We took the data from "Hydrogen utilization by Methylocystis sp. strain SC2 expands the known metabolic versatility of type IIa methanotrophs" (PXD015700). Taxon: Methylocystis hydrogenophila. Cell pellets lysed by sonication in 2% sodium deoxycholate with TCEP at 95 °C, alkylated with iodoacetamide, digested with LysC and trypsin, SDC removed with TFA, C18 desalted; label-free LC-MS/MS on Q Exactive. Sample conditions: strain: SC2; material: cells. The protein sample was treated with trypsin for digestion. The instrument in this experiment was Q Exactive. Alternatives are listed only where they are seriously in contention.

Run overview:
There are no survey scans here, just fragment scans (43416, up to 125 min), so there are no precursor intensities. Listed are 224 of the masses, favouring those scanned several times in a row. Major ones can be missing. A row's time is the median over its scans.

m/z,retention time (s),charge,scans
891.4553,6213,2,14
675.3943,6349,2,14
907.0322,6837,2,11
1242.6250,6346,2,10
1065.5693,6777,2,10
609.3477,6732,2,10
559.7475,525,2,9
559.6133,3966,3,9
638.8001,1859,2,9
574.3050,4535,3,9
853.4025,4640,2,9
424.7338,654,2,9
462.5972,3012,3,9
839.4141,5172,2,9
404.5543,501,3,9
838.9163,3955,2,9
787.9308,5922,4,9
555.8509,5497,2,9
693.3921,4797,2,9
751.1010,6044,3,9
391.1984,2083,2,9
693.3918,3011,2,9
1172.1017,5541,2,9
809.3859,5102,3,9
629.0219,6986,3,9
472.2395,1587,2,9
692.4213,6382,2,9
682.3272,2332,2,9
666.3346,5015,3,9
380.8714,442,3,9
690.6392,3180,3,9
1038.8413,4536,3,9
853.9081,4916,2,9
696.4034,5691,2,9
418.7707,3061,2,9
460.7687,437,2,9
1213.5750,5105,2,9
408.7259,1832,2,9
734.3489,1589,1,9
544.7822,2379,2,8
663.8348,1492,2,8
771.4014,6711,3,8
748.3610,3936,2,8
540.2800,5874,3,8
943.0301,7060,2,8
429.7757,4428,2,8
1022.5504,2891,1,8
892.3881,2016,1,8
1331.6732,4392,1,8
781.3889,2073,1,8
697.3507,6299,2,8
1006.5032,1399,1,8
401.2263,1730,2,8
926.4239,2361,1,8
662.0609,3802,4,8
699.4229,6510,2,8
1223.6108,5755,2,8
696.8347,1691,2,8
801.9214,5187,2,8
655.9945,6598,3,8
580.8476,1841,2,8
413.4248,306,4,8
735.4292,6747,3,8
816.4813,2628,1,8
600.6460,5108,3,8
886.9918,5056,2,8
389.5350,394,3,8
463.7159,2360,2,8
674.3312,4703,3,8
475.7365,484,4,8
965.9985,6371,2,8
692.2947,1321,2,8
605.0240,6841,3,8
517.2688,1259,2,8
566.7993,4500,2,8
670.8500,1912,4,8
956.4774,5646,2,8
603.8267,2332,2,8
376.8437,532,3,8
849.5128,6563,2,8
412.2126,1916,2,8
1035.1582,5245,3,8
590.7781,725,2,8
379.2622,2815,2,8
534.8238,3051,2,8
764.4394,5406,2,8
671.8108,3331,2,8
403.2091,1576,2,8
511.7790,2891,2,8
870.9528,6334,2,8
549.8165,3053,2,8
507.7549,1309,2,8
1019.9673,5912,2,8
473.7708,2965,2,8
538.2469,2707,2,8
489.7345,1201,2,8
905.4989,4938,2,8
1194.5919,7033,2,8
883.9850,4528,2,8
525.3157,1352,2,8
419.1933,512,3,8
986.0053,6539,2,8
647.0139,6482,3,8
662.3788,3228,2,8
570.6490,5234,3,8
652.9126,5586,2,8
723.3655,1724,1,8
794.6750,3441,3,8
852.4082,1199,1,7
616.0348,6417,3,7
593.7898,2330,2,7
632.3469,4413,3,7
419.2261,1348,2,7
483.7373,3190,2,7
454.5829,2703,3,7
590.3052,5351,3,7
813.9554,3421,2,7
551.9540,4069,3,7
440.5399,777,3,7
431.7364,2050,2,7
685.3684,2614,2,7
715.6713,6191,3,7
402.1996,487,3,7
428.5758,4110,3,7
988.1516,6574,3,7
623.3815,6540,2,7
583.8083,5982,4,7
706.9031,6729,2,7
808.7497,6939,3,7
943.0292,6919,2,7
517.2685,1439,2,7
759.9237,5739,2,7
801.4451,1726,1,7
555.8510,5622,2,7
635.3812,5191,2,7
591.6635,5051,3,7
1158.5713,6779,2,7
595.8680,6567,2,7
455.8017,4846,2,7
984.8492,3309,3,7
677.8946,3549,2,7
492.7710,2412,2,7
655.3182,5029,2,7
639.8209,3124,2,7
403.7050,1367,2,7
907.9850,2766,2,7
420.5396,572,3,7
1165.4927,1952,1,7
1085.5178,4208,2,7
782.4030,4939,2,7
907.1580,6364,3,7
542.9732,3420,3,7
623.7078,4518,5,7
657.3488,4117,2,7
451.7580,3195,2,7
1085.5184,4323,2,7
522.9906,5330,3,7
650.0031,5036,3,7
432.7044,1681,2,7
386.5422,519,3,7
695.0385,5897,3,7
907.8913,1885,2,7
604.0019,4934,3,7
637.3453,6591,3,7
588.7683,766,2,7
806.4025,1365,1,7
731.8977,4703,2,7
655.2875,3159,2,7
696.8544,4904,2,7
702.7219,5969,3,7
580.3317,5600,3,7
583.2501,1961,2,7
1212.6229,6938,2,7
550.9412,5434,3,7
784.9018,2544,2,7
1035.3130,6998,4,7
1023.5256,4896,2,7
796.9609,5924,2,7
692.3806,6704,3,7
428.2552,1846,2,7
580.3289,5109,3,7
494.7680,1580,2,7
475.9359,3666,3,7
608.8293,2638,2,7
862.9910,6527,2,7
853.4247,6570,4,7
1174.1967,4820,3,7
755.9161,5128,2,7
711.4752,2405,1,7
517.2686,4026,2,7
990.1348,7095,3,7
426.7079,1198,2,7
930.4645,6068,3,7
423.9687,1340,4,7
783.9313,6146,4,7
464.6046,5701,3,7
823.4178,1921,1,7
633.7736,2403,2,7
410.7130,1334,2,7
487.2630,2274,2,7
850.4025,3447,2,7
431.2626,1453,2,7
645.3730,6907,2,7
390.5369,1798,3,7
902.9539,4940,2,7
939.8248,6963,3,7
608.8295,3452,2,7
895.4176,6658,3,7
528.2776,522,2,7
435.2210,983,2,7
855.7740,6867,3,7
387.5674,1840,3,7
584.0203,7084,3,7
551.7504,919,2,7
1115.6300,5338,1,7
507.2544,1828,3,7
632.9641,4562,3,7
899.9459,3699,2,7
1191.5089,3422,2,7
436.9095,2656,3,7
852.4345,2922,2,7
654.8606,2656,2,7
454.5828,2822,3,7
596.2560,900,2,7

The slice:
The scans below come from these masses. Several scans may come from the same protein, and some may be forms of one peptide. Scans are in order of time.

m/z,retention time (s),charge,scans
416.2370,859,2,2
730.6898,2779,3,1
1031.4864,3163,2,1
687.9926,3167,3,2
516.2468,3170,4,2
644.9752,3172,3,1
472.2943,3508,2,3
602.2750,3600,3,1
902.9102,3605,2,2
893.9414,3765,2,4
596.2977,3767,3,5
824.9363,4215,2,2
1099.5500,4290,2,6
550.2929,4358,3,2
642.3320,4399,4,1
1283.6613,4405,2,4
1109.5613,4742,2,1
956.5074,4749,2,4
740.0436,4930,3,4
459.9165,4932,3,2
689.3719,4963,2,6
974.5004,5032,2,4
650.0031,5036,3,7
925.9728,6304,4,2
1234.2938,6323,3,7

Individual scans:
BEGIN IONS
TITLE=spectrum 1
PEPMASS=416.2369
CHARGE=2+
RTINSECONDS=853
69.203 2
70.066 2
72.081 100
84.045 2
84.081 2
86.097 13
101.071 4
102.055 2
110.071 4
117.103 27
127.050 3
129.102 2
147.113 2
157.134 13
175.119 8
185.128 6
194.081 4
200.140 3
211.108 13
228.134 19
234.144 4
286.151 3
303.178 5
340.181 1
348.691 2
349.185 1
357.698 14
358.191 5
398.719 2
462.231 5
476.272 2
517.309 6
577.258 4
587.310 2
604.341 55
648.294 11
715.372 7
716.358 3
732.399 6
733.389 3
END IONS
Fragment matches: 175.12 (y1 +R), 303.18 (y2 +Q), 517.31 (y4 +TL), 604.34 (y5 +S), 732.40 (y6 +Q), 228.13 (b2 +VQ), 286.15 (y2-NH3), 587.31 (y5-NH3), 715.37 (y6-NH3), 357.70 (y6-H2O++), 358.19 (y6-NH3++), 211.11 (b2-NH3), 200.14 (a2), 72.08 (imm V), 84.05 (imm Q-NH3), 86.10 (imm L/I), 101.07 (imm Q)
Likeliest peptide: VQSTLQR (confidence 98%)

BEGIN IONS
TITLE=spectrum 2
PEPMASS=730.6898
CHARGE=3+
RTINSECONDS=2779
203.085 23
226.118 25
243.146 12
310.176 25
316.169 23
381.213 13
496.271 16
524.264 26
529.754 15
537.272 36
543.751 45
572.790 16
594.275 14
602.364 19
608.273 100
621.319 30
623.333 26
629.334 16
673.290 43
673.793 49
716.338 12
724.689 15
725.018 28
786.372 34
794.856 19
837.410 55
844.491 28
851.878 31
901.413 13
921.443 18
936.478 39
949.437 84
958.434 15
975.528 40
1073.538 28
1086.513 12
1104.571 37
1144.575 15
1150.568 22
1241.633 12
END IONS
Fragment matches: 602.36 (y6), 844.49 (y8 +IE), 975.53 (y9 +M), 1104.57 (y10 +E), 1241.63 (y11 +H), 621.32 (y11++), 673.29 (b6), 786.37 (b7 +L), 949.44 (b8 +Y), 543.75 (b9++ +H), 608.27 (b10++ +E), 673.79 (b11++ +M), 794.86 (b13++ +IE), 851.88 (b15++ +GG), 901.41 (b16++ +V), 958.43 (b17++ +N), 921.44 (a8), 724.69 (prec-H2O+++), 725.02 (prec-NH3+++), 243.15 (int. NK)
Likeliest peptide: TREGNDLYHEMIEGGVNKK (confidence 99%)

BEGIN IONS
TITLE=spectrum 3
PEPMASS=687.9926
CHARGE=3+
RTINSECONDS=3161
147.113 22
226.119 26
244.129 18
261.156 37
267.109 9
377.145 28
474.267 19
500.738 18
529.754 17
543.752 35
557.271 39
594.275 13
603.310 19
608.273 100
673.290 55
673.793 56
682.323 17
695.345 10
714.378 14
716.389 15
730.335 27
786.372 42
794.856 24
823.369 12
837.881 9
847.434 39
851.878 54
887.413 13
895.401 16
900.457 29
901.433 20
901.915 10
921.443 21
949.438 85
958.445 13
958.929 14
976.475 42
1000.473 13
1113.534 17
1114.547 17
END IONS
Relative to scan 2, the neutral mass is about 128.09 Da lighter. The peaks in common include scan 2's b6, b7, b8, b9++, b10++, b11++, b13++ and b15++. Moved by the same mass: that scan's y6 to 474.27 (y5 here), y8 to 716.39 (y7 here), y9 to 847.43 (y8 here), y10 to 976.48 (y9 here), y11 to 1113.53 (y10 here).
Fragment matches: 147.11 (y1 +K), 261.16 (y2 +N), 474.27 (y5 +GGV), 603.31 (y6 +E), 716.39 (y7 +I), 847.43 (y8 +M), 976.48 (y9 +E), 1113.53 (y10 +H), 557.27 (y10++), 695.35 (y12++ +LY), 673.29 (b6), 786.37 (b7 +L), 949.44 (b8 +Y), 543.75 (b9++ +H), 608.27 (b10++ +E), 673.79 (b11++ +M), 730.34 (b12++ +I), 794.86 (b13++ +E), 823.37 (b14++ +G), 851.88 (b15++ +G), 244.13 (y2-NH3), 921.44 (a8), 682.32 (prec-NH3+++), 267.11 (int. HE), 1114.55 (y10 iso1)
Likeliest peptide: TREGNDLYHEMIEGGVNK (confidence 99%)

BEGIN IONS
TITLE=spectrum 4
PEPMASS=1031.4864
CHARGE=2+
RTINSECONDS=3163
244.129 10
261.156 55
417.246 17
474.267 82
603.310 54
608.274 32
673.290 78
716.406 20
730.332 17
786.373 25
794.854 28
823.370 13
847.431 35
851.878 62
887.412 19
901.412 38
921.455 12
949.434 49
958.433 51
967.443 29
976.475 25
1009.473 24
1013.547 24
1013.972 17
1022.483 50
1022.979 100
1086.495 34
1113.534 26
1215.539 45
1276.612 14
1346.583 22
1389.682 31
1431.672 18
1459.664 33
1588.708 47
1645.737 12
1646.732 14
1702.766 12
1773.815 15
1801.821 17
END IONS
Same neutral mass as scan 3, in a different charge state and at about the same time. Recurring here: scan 3's b14++, b15++, y2, y5, y6, y8, y9 and y10.
Fragment matches: 261.16 (y2 +NK), 417.25 (y4 +GV), 474.27 (y5 +G), 603.31 (y6 +E), 847.43 (y8 +MI), 976.48 (y9 +E), 1113.53 (y10 +H), 1389.68 (y12 +LY), 673.29 (b6), 786.37 (b7 +L), 949.43 (b8 +Y), 1086.50 (b9 +H), 1215.54 (b10 +E), 608.27 (b10++), 1346.58 (b11 +M), 1459.66 (b12 +I), 730.33 (b12++), 1588.71 (b13 +E), 794.85 (b13++), 1645.74 (b14 +G), 823.37 (b14++), 851.88 (b15++ +G), 1801.82 (b16 +V), 901.41 (b16++), 958.43 (b17++ +N), 244.13 (y2-NH3), 1431.67 (a12), 1773.82 (a16), 1022.48 (prec-H2O++), 1022.98 (prec-NH3++), 1646.73 (b14 iso1)
Likeliest peptide: TREGNDLYHEMIEGGVNK (confidence 99%)

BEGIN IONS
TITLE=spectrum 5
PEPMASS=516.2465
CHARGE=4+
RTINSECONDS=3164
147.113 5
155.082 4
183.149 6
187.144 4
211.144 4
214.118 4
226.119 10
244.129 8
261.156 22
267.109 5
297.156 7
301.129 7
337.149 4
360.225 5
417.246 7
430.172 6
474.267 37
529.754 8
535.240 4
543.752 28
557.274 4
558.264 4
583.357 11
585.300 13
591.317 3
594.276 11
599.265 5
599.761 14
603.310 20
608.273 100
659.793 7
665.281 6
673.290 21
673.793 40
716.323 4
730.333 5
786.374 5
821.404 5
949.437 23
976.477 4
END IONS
Same neutral mass as scan 3, in a different charge state and at about the same time. Recurring here: that scan's b11++, b12++, y1, y2, y5, y6, y9 and y10++.
Fragment matches: 147.11 (y1 +K), 261.16 (y2 +N), 360.23 (y3 +V), 417.25 (y4 +G), 474.27 (y5 +G), 603.31 (y6 +E), 976.48 (y9 +EMI), 557.27 (y10++ +H), 558.26 (b5), 673.29 (b6 +D), 337.15 (b6++), 786.37 (b7 +L), 949.44 (b8 +Y), 543.75 (b9++ +H), 608.27 (b10++ +E), 673.79 (b11++ +M), 730.33 (b12++ +I), 244.13 (y2-NH3), 585.30 (y6-H2O), 535.24 (b9-NH3++), 599.27 (b10-H2O++), 599.76 (b10-NH3++), 665.28 (b11-NH3++), 214.12 (int. VN), 267.11 (int. HE), 301.13 (int. YH), 430.17 (int. YHE)
Likeliest peptide: TREGNDLYHEMIEGGVNK (confidence 99%)

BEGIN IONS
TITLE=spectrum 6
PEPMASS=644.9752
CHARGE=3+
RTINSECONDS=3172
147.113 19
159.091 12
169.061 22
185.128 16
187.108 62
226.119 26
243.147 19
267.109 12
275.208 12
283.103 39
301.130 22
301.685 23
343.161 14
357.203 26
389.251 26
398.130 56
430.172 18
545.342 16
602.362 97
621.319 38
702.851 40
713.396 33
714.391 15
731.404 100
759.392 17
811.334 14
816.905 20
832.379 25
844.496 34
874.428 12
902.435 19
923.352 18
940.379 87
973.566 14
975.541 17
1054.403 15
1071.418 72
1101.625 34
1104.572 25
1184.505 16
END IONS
Compared with scan 2, the neutral mass is about 257.14 Da lighter. The peaks in common include scan 2's y6, y8, y10 and y11++.
Fragment matches: 147.11 (y1 +K), 275.21 (y2 +K), 389.25 (y3 +N), 545.34 (y5 +GV), 602.36 (y6 +G), 301.69 (y6++), 731.40 (y7 +E), 844.50 (y8 +I), 1104.57 (y10 +EM), 621.32 (y11++ +H), 702.85 (y12++ +Y), 759.39 (y13++ +L), 816.91 (y14++ +D), 902.44 (y16++ +GN), 713.40 (y7-H2O), 357.20 (y7-H2O++), 169.06 (b2-H2O), 283.10 (b3-H2O), 398.13 (b4-H2O), 811.33 (b7-H2O), 940.38 (b8-H2O), 1071.42 (b9-H2O), 1184.51 (b10-H2O), 243.15 (int. NK), 267.11 (int. HE), 301.13 (int. YH), 343.16 (int. NDL), 430.17 (int. YHE)
Likeliest peptide: EGNDLYHEMIEGGVNKK (confidence 99%)

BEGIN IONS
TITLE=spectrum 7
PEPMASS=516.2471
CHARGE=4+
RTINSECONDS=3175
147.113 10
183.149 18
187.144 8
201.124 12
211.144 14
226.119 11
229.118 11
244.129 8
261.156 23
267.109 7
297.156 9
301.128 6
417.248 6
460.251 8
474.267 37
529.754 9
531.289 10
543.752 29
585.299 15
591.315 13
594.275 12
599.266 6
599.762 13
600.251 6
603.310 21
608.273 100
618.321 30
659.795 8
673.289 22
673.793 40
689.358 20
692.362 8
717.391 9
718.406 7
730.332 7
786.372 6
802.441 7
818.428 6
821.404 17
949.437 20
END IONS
Same neutral mass as scan 4, at another charge and at about the same time. The peaks in common include that scan's b7, b8, b10++, b12++, y2, y4, y5 and y6.
Fragment matches: 147.11 (y1 +K), 261.16 (y2 +N), 417.25 (y4 +GV), 474.27 (y5 +G), 603.31 (y6 +E), 673.29 (b6), 786.37 (b7 +L), 949.44 (b8 +Y), 543.75 (b9++ +H), 608.27 (b10++ +E), 673.79 (b11++ +M), 730.33 (b12++ +I), 244.13 (y2-NH3), 585.30 (y6-H2O), 599.27 (b10-H2O++), 599.76 (b10-NH3++), 201.12 (int. DL-CO), 229.12 (int. DL), 267.11 (int. HE), 301.13 (int. YH)
Likeliest peptide: TREGNDLYHEMIEGGVNK (confidence 99%)

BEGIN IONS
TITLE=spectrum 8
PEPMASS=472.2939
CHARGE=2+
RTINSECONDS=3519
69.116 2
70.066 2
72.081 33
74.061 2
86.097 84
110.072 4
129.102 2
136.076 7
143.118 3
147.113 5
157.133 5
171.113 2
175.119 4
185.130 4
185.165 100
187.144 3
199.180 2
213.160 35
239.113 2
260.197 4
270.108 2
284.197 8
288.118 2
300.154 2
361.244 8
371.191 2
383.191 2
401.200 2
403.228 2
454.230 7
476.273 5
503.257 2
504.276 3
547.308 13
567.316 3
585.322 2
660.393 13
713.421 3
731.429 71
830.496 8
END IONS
Fragment matches: 147.11 (y1 +K), 260.20 (y2 +I), 361.24 (y3 +T), 476.27 (y4 +D), 547.31 (y5 +A), 660.39 (y6 +L), 731.43 (y7 +A), 830.50 (y8 +V), 213.16 (b2 +LV), 284.20 (b3 +A), 129.10 (y1-H2O), 713.42 (y7-H2O), 185.17 (a2), 143.12 (int. VA-CO), 157.13 (int. AL-CO), 171.11 (int. VA), 185.13 (int. AL), 270.11 (int. ADT-H2O), 288.12 (int. ADT), 300.15 (int. LAD), 371.19 (int. ALAD), 401.20 (int. LADT), 72.08 (imm V), 74.06 (imm T), 86.10 (imm L/I)
Likeliest peptide: LVALADTIK (confidence 99%)

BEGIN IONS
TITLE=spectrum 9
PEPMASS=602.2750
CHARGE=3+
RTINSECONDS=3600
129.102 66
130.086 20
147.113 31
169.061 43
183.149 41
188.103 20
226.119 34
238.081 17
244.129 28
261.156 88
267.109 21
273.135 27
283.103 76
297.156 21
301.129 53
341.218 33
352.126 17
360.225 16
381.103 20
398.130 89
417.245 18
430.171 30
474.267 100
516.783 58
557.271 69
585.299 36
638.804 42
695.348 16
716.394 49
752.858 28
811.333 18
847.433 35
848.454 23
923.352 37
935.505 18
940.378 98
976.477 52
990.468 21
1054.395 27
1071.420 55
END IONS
Compared with scan 6, this peptide measures about 128.10 Da lighter. The peaks in common include scan 6's y1. Moved by the same mass: scan 6's y3 to 261.16 (y2 here), y5 to 417.25 (y4 here), y6 to 474.27 (y5 here), y8 to 716.39 (y7 here), y10 to 976.48 (y9 here).
Fragment matches: 147.11 (y1 +K), 261.16 (y2 +N), 360.23 (y3 +V), 417.25 (y4 +G), 474.27 (y5 +G), 716.39 (y7 +IE), 847.43 (y8 +M), 976.48 (y9 +E), 557.27 (y10++ +H), 638.80 (y11++ +Y), 695.35 (y12++ +L), 752.86 (y13++ +D), 129.10 (y1-H2O), 130.09 (y1-NH3), 244.13 (y2-NH3), 585.30 (y6-H2O), 169.06 (b2-H2O), 283.10 (b3-H2O), 398.13 (b4-H2O), 811.33 (b7-H2O), 940.38 (b8-H2O), 1071.42 (b9-H2O), 267.11 (int. HE), 273.14 (int. YH-CO), 301.13 (int. YH), 430.17 (int. YHE)
Likeliest peptide: EGNDLYHEMIEGGVNK (confidence 99%)

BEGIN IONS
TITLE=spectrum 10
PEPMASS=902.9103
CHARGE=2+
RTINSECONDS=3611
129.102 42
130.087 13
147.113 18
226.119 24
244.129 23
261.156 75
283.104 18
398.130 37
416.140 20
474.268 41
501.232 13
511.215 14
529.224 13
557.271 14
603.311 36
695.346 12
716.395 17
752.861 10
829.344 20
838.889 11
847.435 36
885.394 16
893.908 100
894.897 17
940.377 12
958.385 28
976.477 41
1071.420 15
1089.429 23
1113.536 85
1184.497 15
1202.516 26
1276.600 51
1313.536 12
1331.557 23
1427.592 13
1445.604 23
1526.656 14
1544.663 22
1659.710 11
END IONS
Same neutral mass as scan 9, at another charge and at about the same time. Recurring here: scan 9's y2, y5, y7, y8, y9, y10++, y12++ and y13++.
Fragment matches: 147.11 (y1 +K), 261.16 (y2 +N), 474.27 (y5 +GGV), 603.31 (y6 +E), 716.40 (y7 +I), 847.44 (y8 +M), 976.48 (y9 +E), 1113.54 (y10 +H), 557.27 (y10++), 1276.60 (y11 +Y), 695.35 (y12++ +L), 752.86 (y13++ +D), 416.14 (b4), 529.22 (b5 +L), 829.34 (b7 +YH), 958.39 (b8 +E), 1089.43 (b9 +M), 1202.52 (b10 +I), 1331.56 (b11 +E), 1445.60 (b13 +GG), 1544.66 (b14 +V), 129.10 (y1-H2O), 130.09 (y1-NH3), 244.13 (y2-NH3), 283.10 (b3-H2O), 398.13 (b4-H2O), 511.22 (b5-H2O), 940.38 (b8-H2O), 1071.42 (b9-H2O), 1184.50 (b10-H2O), 1313.54 (b11-H2O), 1427.59 (b13-H2O), 1526.66 (b14-H2O), 501.23 (a5), 893.91 (prec-H2O++)
Likeliest peptide: EGNDLYHEMIEGGVNK (confidence 99%)

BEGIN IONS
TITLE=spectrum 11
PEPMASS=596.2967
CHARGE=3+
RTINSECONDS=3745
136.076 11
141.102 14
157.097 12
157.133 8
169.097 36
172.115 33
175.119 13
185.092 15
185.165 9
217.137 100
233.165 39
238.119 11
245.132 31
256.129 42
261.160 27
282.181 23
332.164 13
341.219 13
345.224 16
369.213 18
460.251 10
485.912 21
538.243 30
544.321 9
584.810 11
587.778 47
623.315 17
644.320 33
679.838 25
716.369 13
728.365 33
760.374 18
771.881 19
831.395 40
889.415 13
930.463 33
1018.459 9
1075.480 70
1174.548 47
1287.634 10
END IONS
Fragment matches: 175.12 (y1 +R), 345.22 (y3 +VA), 460.25 (y4 +D), 623.32 (y5 +Y), 760.37 (y6 +H), 889.42 (y7 +E), 1018.46 (y8 +E), 1075.48 (y9 +G), 538.24 (y9++), 1174.55 (y10 +V), 587.78 (y10++), 1287.63 (y11 +I), 644.32 (y11++), 679.84 (y12++ +A), 728.37 (y13++ +P), 485.91 (y13+++), 771.88 (y14++ +S), 245.13 (b2 +ML), 332.16 (b3 +S), 217.14 (a2), 141.10 (int. PA-CO), 157.10 (int. VG), 169.10 (int. PA), 185.09 (int. SP), 238.12 (int. SPA-H2O), 256.13 (int. SPA), 282.18 (int. PAI), 341.22 (int. AIVG), 369.21 (int. LSPA), 136.08 (imm Y)
Likeliest peptide: MLSPAIVGEEHYDVAR (confidence 99%)
Looks chimeric with: FLVDGDGALGAR [z=2] - 261.16 (b2), 544.32 (y6), 716.37 (y8), 831.40 (y9), 930.46 (y10)

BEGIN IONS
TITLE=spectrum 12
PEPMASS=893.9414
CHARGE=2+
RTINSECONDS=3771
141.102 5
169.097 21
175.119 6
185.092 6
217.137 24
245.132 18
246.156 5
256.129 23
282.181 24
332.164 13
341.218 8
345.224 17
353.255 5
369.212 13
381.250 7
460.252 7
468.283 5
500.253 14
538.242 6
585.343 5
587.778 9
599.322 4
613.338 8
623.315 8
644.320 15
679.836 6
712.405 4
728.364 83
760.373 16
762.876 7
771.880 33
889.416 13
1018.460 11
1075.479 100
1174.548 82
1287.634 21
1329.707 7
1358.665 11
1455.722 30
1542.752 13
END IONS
Same neutral mass as scan 11, in a different charge state and at about the same time. The peaks in common include scan 11's y9++, y10, y10++, y11, y11++, y12++, y13++ and y14++.
Fragment matches: 175.12 (y1 +R), 246.16 (y2 +A), 345.22 (y3 +V), 460.25 (y4 +D), 623.32 (y5 +Y), 760.37 (y6 +H), 889.42 (y7 +E), 1018.46 (y8 +E), 1075.48 (y9 +G), 538.24 (y9++), 1174.55 (y10 +V), 587.78 (y10++), 1287.63 (y11 +I), 644.32 (y11++), 1358.67 (y12 +A), 679.84 (y12++), 1455.72 (y13 +P), 728.36 (y13++), 1542.75 (y14 +S), 771.88 (y14++), 245.13 (b2 +ML), 332.16 (b3 +S), 500.25 (b5 +PA), 613.34 (b6 +I), 712.41 (b7 +V), 762.88 (y14-H2O++), 217.14 (a2), 585.34 (a6), 141.10 (int. PA-CO), 169.10 (int. PA), 185.09 (int. SP), 256.13 (int. SPA), 282.18 (int. PAI), 341.22 (int. AIVG), 369.21 (int. LSPA), 381.25 (int. PAIV)
Likeliest peptide: MLSPAIVGEEHYDVAR (confidence 99%)

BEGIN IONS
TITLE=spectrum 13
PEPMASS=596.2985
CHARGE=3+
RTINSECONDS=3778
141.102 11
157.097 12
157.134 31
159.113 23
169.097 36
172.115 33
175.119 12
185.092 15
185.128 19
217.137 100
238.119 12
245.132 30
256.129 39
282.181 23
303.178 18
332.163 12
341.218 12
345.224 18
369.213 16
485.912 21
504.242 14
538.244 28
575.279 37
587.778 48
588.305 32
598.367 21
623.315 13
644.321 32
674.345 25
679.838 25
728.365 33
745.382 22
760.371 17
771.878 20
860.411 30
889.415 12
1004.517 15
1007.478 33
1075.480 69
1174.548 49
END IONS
The same precursor as scan 11. The peaks in common include that scan's y9++, y10, y10++, y11++, y12++, y13++, y13+++ and y14++.
Fragment matches: 175.12 (y1 +R), 345.22 (y3 +VA), 623.32 (y5 +YD), 760.37 (y6 +H), 889.42 (y7 +E), 1075.48 (y9 +GE), 538.24 (y9++), 1174.55 (y10 +V), 587.78 (y10++), 644.32 (y11++ +I), 679.84 (y12++ +A), 728.37 (y13++ +P), 485.91 (y13+++), 771.88 (y14++ +S), 245.13 (b2 +ML), 332.16 (b3 +S), 217.14 (a2), 141.10 (int. PA-CO), 157.10 (int. VG), 157.13 (int. AI-CO), 169.10 (int. PA), 185.09 (int. SP), 185.13 (int. AI), 238.12 (int. SPA-H2O), 256.13 (int. SPA), 282.18 (int. PAI), 341.22 (int. AIVG), 369.21 (int. LSPA)
Likeliest peptide: MLSPAIVGEEHYDVAR (confidence 99%)

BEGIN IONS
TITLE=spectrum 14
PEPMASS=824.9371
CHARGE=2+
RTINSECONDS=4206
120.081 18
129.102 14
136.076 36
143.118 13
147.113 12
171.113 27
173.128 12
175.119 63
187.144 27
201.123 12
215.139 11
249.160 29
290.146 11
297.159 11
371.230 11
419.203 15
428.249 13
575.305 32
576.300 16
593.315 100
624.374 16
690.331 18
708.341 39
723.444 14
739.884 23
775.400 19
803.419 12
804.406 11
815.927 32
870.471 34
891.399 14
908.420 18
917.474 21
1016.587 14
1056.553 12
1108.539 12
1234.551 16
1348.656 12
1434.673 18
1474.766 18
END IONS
Fragment matches: 175.12 (y1 +R), 290.15 (y2 +D), 593.32 (y4 +FR), 708.34 (y5 +D), 908.42 (y7 +AE), 1108.54 (y9 +TV), 739.88 (y13++), 775.40 (y14++ +A), 171.11 (b2 +VA), 371.23 (b4 +LS), 428.25 (b5 +G), 1056.55 (b11), 1474.77 (b14 +FRD), 575.31 (y4-H2O), 690.33 (y5-H2O), 891.40 (y7-NH3), 1348.66 (y12-NH3), 624.37 (b7-H2O), 723.44 (b8-H2O), 143.12 (a2), 815.93 (prec-H2O++), 173.13 (int. LS-CO), 187.14 (int. LT-CO), 201.12 (int. LS), 215.14 (int. LT), 419.20 (int. DFR), 120.08 (imm F)
Likeliest peptide: VALSGLTVAEDFRDR (confidence 99%)

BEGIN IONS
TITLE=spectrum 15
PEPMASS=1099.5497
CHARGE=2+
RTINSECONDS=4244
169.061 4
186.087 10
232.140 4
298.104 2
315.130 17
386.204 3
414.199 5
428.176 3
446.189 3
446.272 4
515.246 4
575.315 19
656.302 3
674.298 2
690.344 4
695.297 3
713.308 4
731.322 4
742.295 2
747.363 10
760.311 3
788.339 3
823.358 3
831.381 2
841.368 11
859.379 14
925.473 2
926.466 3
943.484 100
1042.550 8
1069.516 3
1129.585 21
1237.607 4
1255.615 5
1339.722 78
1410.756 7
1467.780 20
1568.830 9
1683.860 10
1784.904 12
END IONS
Fragment matches: 232.14 (y2 +GR), 446.27 (y4 +TL), 575.32 (y5 +E), 690.34 (y6 +D), 747.36 (y7 +G), 943.48 (y9 +PV), 1042.55 (y10 +V), 1129.59 (y11 +S), 1339.72 (y13 +PI), 1410.76 (y14 +A), 1467.78 (y15 +G), 1568.83 (y16 +T), 1683.86 (y17 +D), 1784.90 (y18 +T), 186.09 (b2 +GQ), 315.13 (b3 +E), 414.20 (b4 +V), 515.25 (b5 +T), 731.32 (b7 +DT), 788.34 (b8 +G), 859.38 (b9 +A), 1069.52 (b11 +PI), 1255.62 (b13 +SV), 925.47 (y9-H2O), 926.47 (y9-NH3), 169.06 (b2-NH3), 298.10 (b3-NH3), 713.31 (b7-H2O), 841.37 (b9-H2O), 1237.61 (b13-H2O), 386.20 (a4), 831.38 (a9)
Likeliest peptide: GQEVTDTGAPISVPVGDETLGR (confidence 99%)

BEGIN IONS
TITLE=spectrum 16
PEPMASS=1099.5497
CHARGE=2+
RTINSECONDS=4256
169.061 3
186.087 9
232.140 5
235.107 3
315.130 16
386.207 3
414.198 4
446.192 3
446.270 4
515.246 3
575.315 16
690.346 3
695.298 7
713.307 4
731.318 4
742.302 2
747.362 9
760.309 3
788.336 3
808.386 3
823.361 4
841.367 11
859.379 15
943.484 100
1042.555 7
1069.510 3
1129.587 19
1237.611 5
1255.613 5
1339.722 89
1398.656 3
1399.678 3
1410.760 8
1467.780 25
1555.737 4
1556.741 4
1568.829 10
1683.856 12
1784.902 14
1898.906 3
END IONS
The same precursor as scan 15 and at about the same time. Recurring here: that scan's y10, y11, y13, y14, y15, y16, y17 and y18.
Fragment matches: 232.14 (y2 +GR), 446.27 (y4 +TL), 575.32 (y5 +E), 690.35 (y6 +D), 747.36 (y7 +G), 943.48 (y9 +PV), 1042.56 (y10 +V), 1129.59 (y11 +S), 1339.72 (y13 +PI), 1410.76 (y14 +A), 1467.78 (y15 +G), 1568.83 (y16 +T), 1683.86 (y17 +D), 1784.90 (y18 +T), 186.09 (b2 +GQ), 315.13 (b3 +E), 414.20 (b4 +V), 515.25 (b5 +T), 731.32 (b7 +DT), 788.34 (b8 +G), 859.38 (b9 +A), 1069.51 (b11 +PI), 1255.61 (b13 +SV), 169.06 (b2-NH3), 713.31 (b7-H2O), 841.37 (b9-H2O), 1237.61 (b13-H2O), 386.21 (a4)
Likeliest peptide: GQEVTDTGAPISVPVGDETLGR (confidence 99%)

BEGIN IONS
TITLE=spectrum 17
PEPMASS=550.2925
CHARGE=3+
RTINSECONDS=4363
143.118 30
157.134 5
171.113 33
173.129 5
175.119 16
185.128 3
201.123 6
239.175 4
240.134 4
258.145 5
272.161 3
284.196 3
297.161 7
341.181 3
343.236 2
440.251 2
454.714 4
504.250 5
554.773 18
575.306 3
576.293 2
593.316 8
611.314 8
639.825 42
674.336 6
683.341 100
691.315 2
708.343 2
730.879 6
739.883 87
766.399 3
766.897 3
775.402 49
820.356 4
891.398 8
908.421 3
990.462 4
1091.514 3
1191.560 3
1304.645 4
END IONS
Same neutral mass as scan 14, at another charge, but 3 min later. Recurring here: scan 14's b2, y1, y4, y5, y7, y13++ and y14++.
Fragment matches: 175.12 (y1 +R), 593.32 (y4 +FRD), 297.16 (y4++), 708.34 (y5 +D), 908.42 (y7 +AE), 454.71 (y7++), 504.25 (y8++ +V), 554.77 (y9++ +T), 611.31 (y10++ +L), 639.83 (y11++ +G), 683.34 (y12++ +S), 739.88 (y13++ +L), 775.40 (y14++ +A), 171.11 (b2 +VA), 284.20 (b3 +L), 575.31 (y4-H2O), 576.29 (y4-NH3), 691.32 (y5-NH3), 820.36 (y6-NH3), 891.40 (y7-NH3), 990.46 (y8-NH3), 1091.51 (y9-NH3), 674.34 (y12-H2O++), 730.88 (y13-H2O++), 766.40 (y14-H2O++), 143.12 (a2), 157.13 (int. AL-CO), 173.13 (int. LS-CO), 185.13 (int. AL), 201.12 (int. LS), 240.13 (int. LSG-H2O), 258.15 (int. LSG), 272.16 (int. ALS), 766.90 (y14-H2O++ iso1)
Likeliest peptide: VALSGLTVAEDFRDR (confidence 99%)

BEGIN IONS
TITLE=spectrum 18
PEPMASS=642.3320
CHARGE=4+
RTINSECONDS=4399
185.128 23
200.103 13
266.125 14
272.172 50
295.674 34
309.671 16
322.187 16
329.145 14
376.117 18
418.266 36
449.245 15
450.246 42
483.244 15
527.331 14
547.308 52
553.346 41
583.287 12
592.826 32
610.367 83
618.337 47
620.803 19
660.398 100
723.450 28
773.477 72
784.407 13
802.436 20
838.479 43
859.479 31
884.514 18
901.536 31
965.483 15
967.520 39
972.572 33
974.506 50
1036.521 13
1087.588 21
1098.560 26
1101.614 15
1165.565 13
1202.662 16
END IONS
Fragment matches: 418.27 (y4), 660.40 (y6 +LE), 773.48 (y7 +I), 901.54 (y8 +Q), 972.57 (y9 +A), 1101.61 (y10 +E), 1202.66 (y11 +T), 185.13 (b2 +AI), 322.19 (b3 +H), 450.25 (b4 +Q), 618.34 (b6 +PA), 309.67 (b6++), 965.48 (b9 +PSY), 483.24 (b9++), 1036.52 (b10 +A), 1165.57 (b11 +E), 583.29 (b11++), 884.51 (y8-NH3), 592.83 (y11-H2O++), 784.41 (b8-H2O), 200.10 (int. QA), 266.13 (int. HQ), 329.15 (int. AEQ)
Likeliest peptide: AIHQPAPSYAEQATEAQILETGIK (confidence 99%)

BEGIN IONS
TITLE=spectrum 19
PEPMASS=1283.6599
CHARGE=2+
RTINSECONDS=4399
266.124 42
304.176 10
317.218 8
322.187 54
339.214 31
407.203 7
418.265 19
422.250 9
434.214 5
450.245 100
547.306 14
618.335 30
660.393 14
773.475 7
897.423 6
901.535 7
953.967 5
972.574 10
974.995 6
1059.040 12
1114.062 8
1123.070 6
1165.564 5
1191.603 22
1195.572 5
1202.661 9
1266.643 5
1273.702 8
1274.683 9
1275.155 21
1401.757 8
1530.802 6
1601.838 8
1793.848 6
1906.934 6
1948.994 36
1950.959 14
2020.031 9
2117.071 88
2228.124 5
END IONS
Same neutral mass as scan 18, at another charge and at about the same time. Recurring here: that scan's b6, b11, y4, y6, y7, y8, y9 and y11.
Fragment matches: 317.22 (y3 +GIK), 418.27 (y4 +T), 660.39 (y6 +LE), 773.48 (y7 +I), 901.54 (y8 +Q), 972.57 (y9 +A), 1202.66 (y11 +TE), 1273.70 (y12 +A), 1401.76 (y13 +Q), 1530.80 (y14 +E), 1601.84 (y15 +A), 1948.99 (y18 +PSY), 975.00 (y18++), 2117.07 (y20 +PA), 1059.04 (y20++), 1123.07 (y21++ +Q), 1191.60 (y22++ +H), 322.19 (b3 +AIH), 450.25 (b4 +Q), 618.34 (b6 +PA), 1165.56 (b11), 1793.85 (b17), 897.42 (b17++), 1906.93 (b18 +I), 953.97 (b18++), 2228.12 (y21-NH3), 1114.06 (y21-H2O++), 304.18 (b3-H2O), 422.25 (a4), 1275.16 (prec-NH3++), 266.12 (int. HQ), 434.21 (int. HQPA)
Likeliest peptide: AIHQPAPSYAEQATEAQILETGIK (confidence 99%)

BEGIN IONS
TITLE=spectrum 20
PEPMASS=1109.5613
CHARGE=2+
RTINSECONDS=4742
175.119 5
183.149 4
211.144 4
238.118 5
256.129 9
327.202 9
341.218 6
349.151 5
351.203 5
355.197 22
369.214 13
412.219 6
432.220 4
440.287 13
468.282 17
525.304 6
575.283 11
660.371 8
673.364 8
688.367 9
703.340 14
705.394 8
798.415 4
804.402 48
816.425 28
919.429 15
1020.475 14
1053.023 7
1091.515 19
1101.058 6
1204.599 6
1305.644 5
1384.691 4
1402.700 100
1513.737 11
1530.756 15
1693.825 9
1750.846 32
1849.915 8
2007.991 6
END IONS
Fragment matches: 175.12 (y1 +R), 432.22 (y3 +QE), 673.36 (y6 +GAL), 804.40 (y7 +M), 919.43 (y8 +D), 1020.48 (y9 +T), 1091.52 (y10 +A), 1204.60 (y11 +L), 1305.64 (y12 +T), 1402.70 (y13 +P), 1530.76 (y14 +Q), 1693.83 (y15 +Y), 1750.85 (y16 +G), 1849.92 (y17 +V), 2007.99 (y19 +SA), 1053.02 (y20++ +P), 211.14 (b2 +IP), 369.21 (b4 +SA), 468.28 (b5 +V), 525.30 (b6 +G), 688.37 (b7 +Y), 816.43 (b8 +Q), 1384.69 (y13-H2O), 1513.74 (y14-NH3), 351.20 (b4-H2O), 798.42 (b8-H2O), 183.15 (a2), 341.22 (a4), 440.29 (a5), 660.37 (a7), 1101.06 (prec-NH3++), 238.12 (int. PSA-H2O), 256.13 (int. PSA), 349.15 (int. GYQ), 355.20 (int. PSAV), 412.22 (int. PSAVG), 575.28 (int. PSAVGY)
Likeliest peptide: IPSAVGYQPTLATDMGALQER (confidence 99%)

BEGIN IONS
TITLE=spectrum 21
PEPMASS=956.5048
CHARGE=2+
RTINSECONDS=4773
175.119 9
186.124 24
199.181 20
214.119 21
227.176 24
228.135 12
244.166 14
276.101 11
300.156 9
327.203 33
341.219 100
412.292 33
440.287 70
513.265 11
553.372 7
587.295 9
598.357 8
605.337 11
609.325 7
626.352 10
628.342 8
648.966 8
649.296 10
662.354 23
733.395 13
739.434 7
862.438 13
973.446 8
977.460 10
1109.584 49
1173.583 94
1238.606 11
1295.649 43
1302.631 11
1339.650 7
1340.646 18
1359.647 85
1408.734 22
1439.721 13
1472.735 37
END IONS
Fragment matches: 605.34 (y5), 662.35 (y6 +G), 733.40 (y7 +A), 862.44 (y8 +E), 977.46 (y9 +D), 1173.58 (y11 +PV), 587.30 (y11++), 1302.63 (y12 +E), 1359.65 (y13 +G), 1472.74 (y14 +I), 227.18 (b2 +II), 341.22 (b3 +N), 440.29 (b4 +V), 553.37 (b5 +I), 739.43 (b7 +GE), 598.36 (y6-CH4SO), 1109.58 (y11-CH4SO), 1295.65 (y13-CH4SO), 1408.73 (y14-CH4SO), 199.18 (a2), 412.29 (a4), 186.12 (int. NV-CO), 214.12 (int. NV), 228.14 (int. IN), 300.16 (int. IGE), 327.20 (int. INV)
Likeliest peptide: IINVIGEPVDEAGPM[+15.9949]LTK (confidence 99%)

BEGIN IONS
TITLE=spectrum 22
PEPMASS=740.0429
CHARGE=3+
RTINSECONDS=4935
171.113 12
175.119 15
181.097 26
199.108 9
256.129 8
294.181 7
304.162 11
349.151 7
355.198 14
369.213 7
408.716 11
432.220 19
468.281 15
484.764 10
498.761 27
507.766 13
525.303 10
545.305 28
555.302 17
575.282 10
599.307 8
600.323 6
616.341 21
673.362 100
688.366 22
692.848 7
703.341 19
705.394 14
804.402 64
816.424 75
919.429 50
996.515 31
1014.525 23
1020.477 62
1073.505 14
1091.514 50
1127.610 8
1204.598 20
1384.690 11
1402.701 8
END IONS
The same neutral mass as scan 20, in a different charge state, but 3 min later. Shared peaks include that scan's y3, y6, y7, y8, y9, y10, y11 and y13.
Fragment matches: 175.12 (y1 +R), 304.16 (y2 +E), 432.22 (y3 +Q), 545.31 (y4 +L), 616.34 (y5 +A), 673.36 (y6 +G), 804.40 (y7 +M), 919.43 (y8 +D), 1020.48 (y9 +T), 1091.51 (y10 +A), 1204.60 (y11 +L), 1402.70 (y13 +PT), 369.21 (b4), 468.28 (b5 +V), 525.30 (b6 +G), 688.37 (b7 +Y), 816.42 (b8 +Q), 1014.53 (b10 +PT), 1127.61 (b11 +L), 1073.51 (y10-H2O), 1384.69 (y13-H2O), 692.85 (y13-H2O++), 996.52 (b10-H2O), 171.11 (int. AV), 181.10 (int. PT-H2O), 199.11 (int. PT), 256.13 (int. PSA), 349.15 (int. GYQ), 355.20 (int. PSAV), 575.28 (int. PSAVGY), 599.31 (int. PTLATD)
Likeliest peptide: IPSAVGYQPTLATDMGALQER (confidence 98%)

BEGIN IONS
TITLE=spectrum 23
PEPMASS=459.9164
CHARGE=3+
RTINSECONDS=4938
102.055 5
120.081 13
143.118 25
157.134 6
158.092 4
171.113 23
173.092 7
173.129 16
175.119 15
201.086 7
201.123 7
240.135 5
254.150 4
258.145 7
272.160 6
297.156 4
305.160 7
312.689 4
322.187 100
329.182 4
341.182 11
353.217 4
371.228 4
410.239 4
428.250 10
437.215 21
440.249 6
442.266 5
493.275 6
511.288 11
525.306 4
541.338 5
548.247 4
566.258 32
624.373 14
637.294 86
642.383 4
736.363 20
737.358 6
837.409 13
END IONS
Compared with scan 17, the neutral mass is about 271.13 Da lighter. Shared peaks include that scan's b2 and y1. Shifted by that mass: that scan's y4 to 322.19 (y2 here), y5 to 437.22 (y3 here), y7 to 637.29 (y5 here).
Fragment matches: 175.12 (y1 +R), 322.19 (y2 +F), 437.22 (y3 +D), 566.26 (y4 +E), 637.29 (y5 +A), 736.36 (y6 +V), 837.41 (y7 +T), 171.11 (b2 +VA), 371.23 (b4 +LS), 428.25 (b5 +G), 541.34 (b6 +L), 642.38 (b7 +T), 158.09 (y1-NH3), 305.16 (y2-NH3), 548.25 (y4-H2O), 353.22 (b4-H2O), 410.24 (b5-H2O), 624.37 (b7-H2O), 143.12 (a2), 173.09 (int. AE-CO), 173.13 (int. LS-CO), 201.09 (int. AE), 201.12 (int. LS), 240.14 (int. LSG-H2O), 254.15 (int. ALS-H2O), 258.15 (int. LSG), 272.16 (int. ALS), 329.18 (int. ALSG), 102.06 (imm E), 120.08 (imm F)
Likeliest peptide: VALSGLTVAEDFR (confidence 98%)

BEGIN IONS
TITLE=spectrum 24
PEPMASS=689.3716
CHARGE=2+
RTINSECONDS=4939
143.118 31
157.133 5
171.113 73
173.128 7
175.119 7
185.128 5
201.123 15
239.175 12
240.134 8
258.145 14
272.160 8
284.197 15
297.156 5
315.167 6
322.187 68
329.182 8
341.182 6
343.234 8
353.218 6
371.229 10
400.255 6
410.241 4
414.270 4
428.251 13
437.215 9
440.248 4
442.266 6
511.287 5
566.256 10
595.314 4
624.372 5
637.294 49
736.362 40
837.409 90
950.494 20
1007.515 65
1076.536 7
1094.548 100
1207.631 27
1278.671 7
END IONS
The same neutral mass as scan 23, at another charge and at about the same time. Shared peaks include scan 23's b5, y1, y2, y3, y4, y5, y6 and y7.
Fragment matches: 175.12 (y1 +R), 322.19 (y2 +F), 437.22 (y3 +D), 566.26 (y4 +E), 637.29 (y5 +A), 736.36 (y6 +V), 837.41 (y7 +T), 950.49 (y8 +L), 1007.52 (y9 +G), 1094.55 (y10 +S), 1207.63 (y11 +L), 1278.67 (y12 +A), 171.11 (b2 +VA), 284.20 (b3 +L), 371.23 (b4 +S), 428.25 (b5 +G), 1076.54 (y10-H2O), 595.31 (y11-H2O++), 353.22 (b4-H2O), 410.24 (b5-H2O), 624.37 (b7-H2O), 143.12 (a2), 343.23 (a4), 400.26 (a5), 157.13 (int. AL-CO), 173.13 (int. LS-CO), 185.13 (int. AL), 201.12 (int. LS), 240.13 (int. LSG-H2O), 258.15 (int. LSG), 272.16 (int. ALS), 329.18 (int. ALSG)
Likeliest peptide: VALSGLTVAEDFR (confidence 99%)

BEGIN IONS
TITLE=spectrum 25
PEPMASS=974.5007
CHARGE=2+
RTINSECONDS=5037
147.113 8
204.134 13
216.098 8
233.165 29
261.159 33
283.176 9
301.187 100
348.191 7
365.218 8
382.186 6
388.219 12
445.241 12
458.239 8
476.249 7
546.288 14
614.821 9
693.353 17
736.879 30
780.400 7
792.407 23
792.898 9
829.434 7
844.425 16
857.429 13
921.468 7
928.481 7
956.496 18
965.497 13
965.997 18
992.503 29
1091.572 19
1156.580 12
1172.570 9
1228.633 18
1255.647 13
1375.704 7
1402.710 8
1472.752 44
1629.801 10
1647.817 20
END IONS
Fragment matches: 147.11 (y1 +K), 204.13 (y2 +G), 301.19 (y3 +P), 388.22 (y4 +S), 445.24 (y5 +G), 546.29 (y6 +T), 693.35 (y7 +F), 921.47 (y9 +EV), 992.50 (y10 +A), 1091.57 (y11 +V), 1228.63 (y12 +H), 614.82 (y12++), 1375.70 (y13 +F), 1472.75 (y14 +P), 736.88 (y14++), 844.43 (y16++ +SQ), 261.16 (b2 +FL), 348.19 (b3 +S), 476.25 (b4 +Q), 857.43 (b7 +PFH), 956.50 (b8 +V), 1156.58 (b10 +AE), 1255.65 (b11 +V), 1402.71 (b12 +F), 1647.82 (b15 +TGS), 283.18 (y3-H2O), 458.24 (b4-H2O), 1629.80 (b15-H2O), 233.17 (a2), 829.43 (a7), 965.50 (prec-H2O++), 216.10 (int. SQ), 382.19 (int. PFH), 966.00 (prec-H2O++ iso1)
Likeliest peptide: FLSQPFHVAEVFTGSPGK (confidence 99%)

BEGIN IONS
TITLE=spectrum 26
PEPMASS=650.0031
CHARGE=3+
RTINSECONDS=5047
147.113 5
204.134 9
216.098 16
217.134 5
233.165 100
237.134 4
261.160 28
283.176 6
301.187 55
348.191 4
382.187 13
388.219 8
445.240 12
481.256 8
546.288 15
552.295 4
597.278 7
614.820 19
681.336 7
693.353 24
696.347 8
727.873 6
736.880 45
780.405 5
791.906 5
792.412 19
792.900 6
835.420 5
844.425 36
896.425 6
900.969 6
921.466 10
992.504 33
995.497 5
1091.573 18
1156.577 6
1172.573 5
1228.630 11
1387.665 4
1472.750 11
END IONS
The same neutral mass as scan 25, at another charge and at about the same time. The peaks in common include that scan's y9, y10, y11, y12, y12++, y14, y14++ and y16++.
Fragment matches: 147.11 (y1 +K), 204.13 (y2 +G), 301.19 (y3 +P), 388.22 (y4 +S), 445.24 (y5 +G), 546.29 (y6 +T), 693.35 (y7 +F), 921.47 (y9 +EV), 992.50 (y10 +A), 1091.57 (y11 +V), 1228.63 (y12 +H), 614.82 (y12++), 1472.75 (y14 +PF), 736.88 (y14++), 844.43 (y16++ +SQ), 900.97 (y17++ +L), 261.16 (b2 +FL), 348.19 (b3 +S), 1156.58 (b10), 283.18 (y3-H2O), 727.87 (y14-H2O++), 791.91 (y15-H2O++), 835.42 (y16-H2O++), 233.17 (a2), 216.10 (int. SQ), 237.13 (int. HV), 382.19 (int. PFH), 481.26 (int. PFHV), 552.30 (int. PFHVA), 681.34 (int. PFHVAE)
Likeliest peptide: FLSQPFHVAEVFTGSPGK (confidence 99%)

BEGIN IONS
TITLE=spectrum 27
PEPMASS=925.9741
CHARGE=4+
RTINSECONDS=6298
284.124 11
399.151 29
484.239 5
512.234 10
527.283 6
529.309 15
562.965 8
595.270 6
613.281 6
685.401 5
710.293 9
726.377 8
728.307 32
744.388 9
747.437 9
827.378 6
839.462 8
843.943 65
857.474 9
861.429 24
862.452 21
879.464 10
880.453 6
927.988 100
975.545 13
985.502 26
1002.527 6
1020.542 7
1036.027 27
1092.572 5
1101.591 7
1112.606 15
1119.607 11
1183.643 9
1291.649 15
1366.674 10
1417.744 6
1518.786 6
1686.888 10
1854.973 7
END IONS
Fragment matches: 747.44 (y7), 975.55 (y9 +LD), 1112.61 (y10 +H), 1183.64 (y11 +A), 1417.74 (y13 +SF), 1518.79 (y14 +T), 1686.89 (y16 +PA), 843.94 (y16++), 562.97 (y16+++), 879.46 (y17++ +A), 1854.97 (y18 +P), 927.99 (y18++), 985.50 (y19++ +D), 1036.03 (y20++ +T), 1092.57 (y21++ +L), 1291.65 (y25++), 861.43 (y25+++), 744.39 (b8), 857.47 (b9 +I), 1020.54 (b10 +Y), 1119.61 (b11 +V), 527.28 (b6-H2O), 726.38 (b8-H2O), 839.46 (b9-H2O), 1002.53 (b10-H2O), 1101.59 (b11-H2O), 284.12 (int. PAD), 399.15 (int. PADD), 512.23 (int. PADDL), 613.28 (int. PADDLT)
Likeliest peptide: GSITSVQAIYVPADDLTDPAPATSFAHLDATTVLSR (confidence 90%)

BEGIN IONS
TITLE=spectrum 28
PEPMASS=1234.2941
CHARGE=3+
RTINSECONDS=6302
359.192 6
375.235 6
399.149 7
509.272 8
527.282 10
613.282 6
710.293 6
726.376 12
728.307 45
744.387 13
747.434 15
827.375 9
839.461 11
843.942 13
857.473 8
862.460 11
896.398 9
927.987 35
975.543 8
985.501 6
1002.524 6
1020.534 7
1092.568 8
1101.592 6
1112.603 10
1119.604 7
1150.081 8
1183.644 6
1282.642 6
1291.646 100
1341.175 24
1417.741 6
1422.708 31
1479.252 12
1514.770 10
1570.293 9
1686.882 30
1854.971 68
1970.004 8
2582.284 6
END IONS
The same neutral mass as scan 27, in a different charge state and at about the same time. Recurring here: scan 27's y13, y16, y16++, y18, y18++, y19++, y21++ and y25++.
Fragment matches: 375.24 (y3 +LSR), 747.43 (y7), 862.46 (y8 +D), 975.54 (y9 +L), 1112.60 (y10 +H), 1183.64 (y11 +A), 1417.74 (y13 +SF), 1686.88 (y16 +PAT), 843.94 (y16++), 1854.97 (y18 +PA), 927.99 (y18++), 1970.00 (y19 +D), 985.50 (y19++), 1092.57 (y21++ +LT), 1150.08 (y22++ +D), 2582.28 (y25 +PAD), 1291.65 (y25++), 1341.18 (y26++ +V), 1422.71 (y27++ +Y), 1479.25 (y28++ +I), 1514.77 (y29++ +A), 359.19 (b4), 744.39 (b8), 857.47 (b9 +I), 1020.53 (b10 +Y), 1119.60 (b11 +V), 1282.64 (y25-H2O++), 1570.29 (y30-NH3++), 527.28 (b6-H2O), 726.38 (b8-H2O), 839.46 (b9-H2O), 1002.52 (b10-H2O), 1101.59 (b11-H2O), 399.15 (int. PADD), 613.28 (int. PADDLT)
Likeliest peptide: GSITSVQAIYVPADDLTDPAPATSFAHLDATTVLSR (confidence 99%)

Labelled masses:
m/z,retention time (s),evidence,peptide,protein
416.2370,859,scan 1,VQSTLQR,atpD
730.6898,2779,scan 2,TREGNDLYHEMIEGGVNKK,atpD
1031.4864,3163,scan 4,TREGNDLYHEMIEGGVNK,atpD
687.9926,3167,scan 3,TREGNDLYHEMIEGGVNK,atpD
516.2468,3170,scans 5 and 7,TREGNDLYHEMIEGGVNK,atpD
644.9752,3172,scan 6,EGNDLYHEMIEGGVNKK,atpD
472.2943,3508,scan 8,LVALADTIK,atpD
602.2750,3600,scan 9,EGNDLYHEMIEGGVNK,atpD
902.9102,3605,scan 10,EGNDLYHEMIEGGVNK,atpD
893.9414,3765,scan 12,MLSPAIVGEEHYDVAR,atpD
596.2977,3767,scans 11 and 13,MLSPAIVGEEHYDVAR,atpD
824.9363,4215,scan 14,VALSGLTVAEDFRDR,atpD
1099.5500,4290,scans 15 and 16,GQEVTDTGAPISVPVGDETLGR,atpD
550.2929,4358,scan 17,VALSGLTVAEDFRDR,atpD
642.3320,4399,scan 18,AIHQPAPSYAEQATEAQILETGIK,atpD
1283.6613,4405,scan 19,AIHQPAPSYAEQATEAQILETGIK,atpD
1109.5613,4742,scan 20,IPSAVGYQPTLATDMGALQER,atpD
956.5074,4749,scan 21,IINVIGEPVDEAGPM[+15.9949]LTK,atpD
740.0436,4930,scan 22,IPSAVGYQPTLATDMGALQER,atpD
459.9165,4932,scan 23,VALSGLTVAEDFR,atpD
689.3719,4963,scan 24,VALSGLTVAEDFR,atpD
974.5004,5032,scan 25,FLSQPFHVAEVFTGSPGK,atpD
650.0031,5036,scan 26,FLSQPFHVAEVFTGSPGK,atpD
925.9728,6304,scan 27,GSITSVQAIYVPADDLTDPAPATSFAHLDATTVLSR,atpD
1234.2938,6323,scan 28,GSITSVQAIYVPADDLTDPAPATSFAHLDATTVLSR,atpD

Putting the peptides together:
- Scans 1, 2, 3, 4, 5, 6, 7, 8, 9, 10, 11, 12, 13, 14, 15, 16, 17, 18, 19, 20, 21, 22, 23, 24, 25, 26, 27 and 28: 15 peptides of ATP synthase subunit beta (atpD, A0A3G8M5E6, Methylocystis rosea). These scans cover residues 69-108, 112-135, 187-205, 230-244, 272-292, 299-334, 354-369, 371-377 and 410-436 of its 475 residues.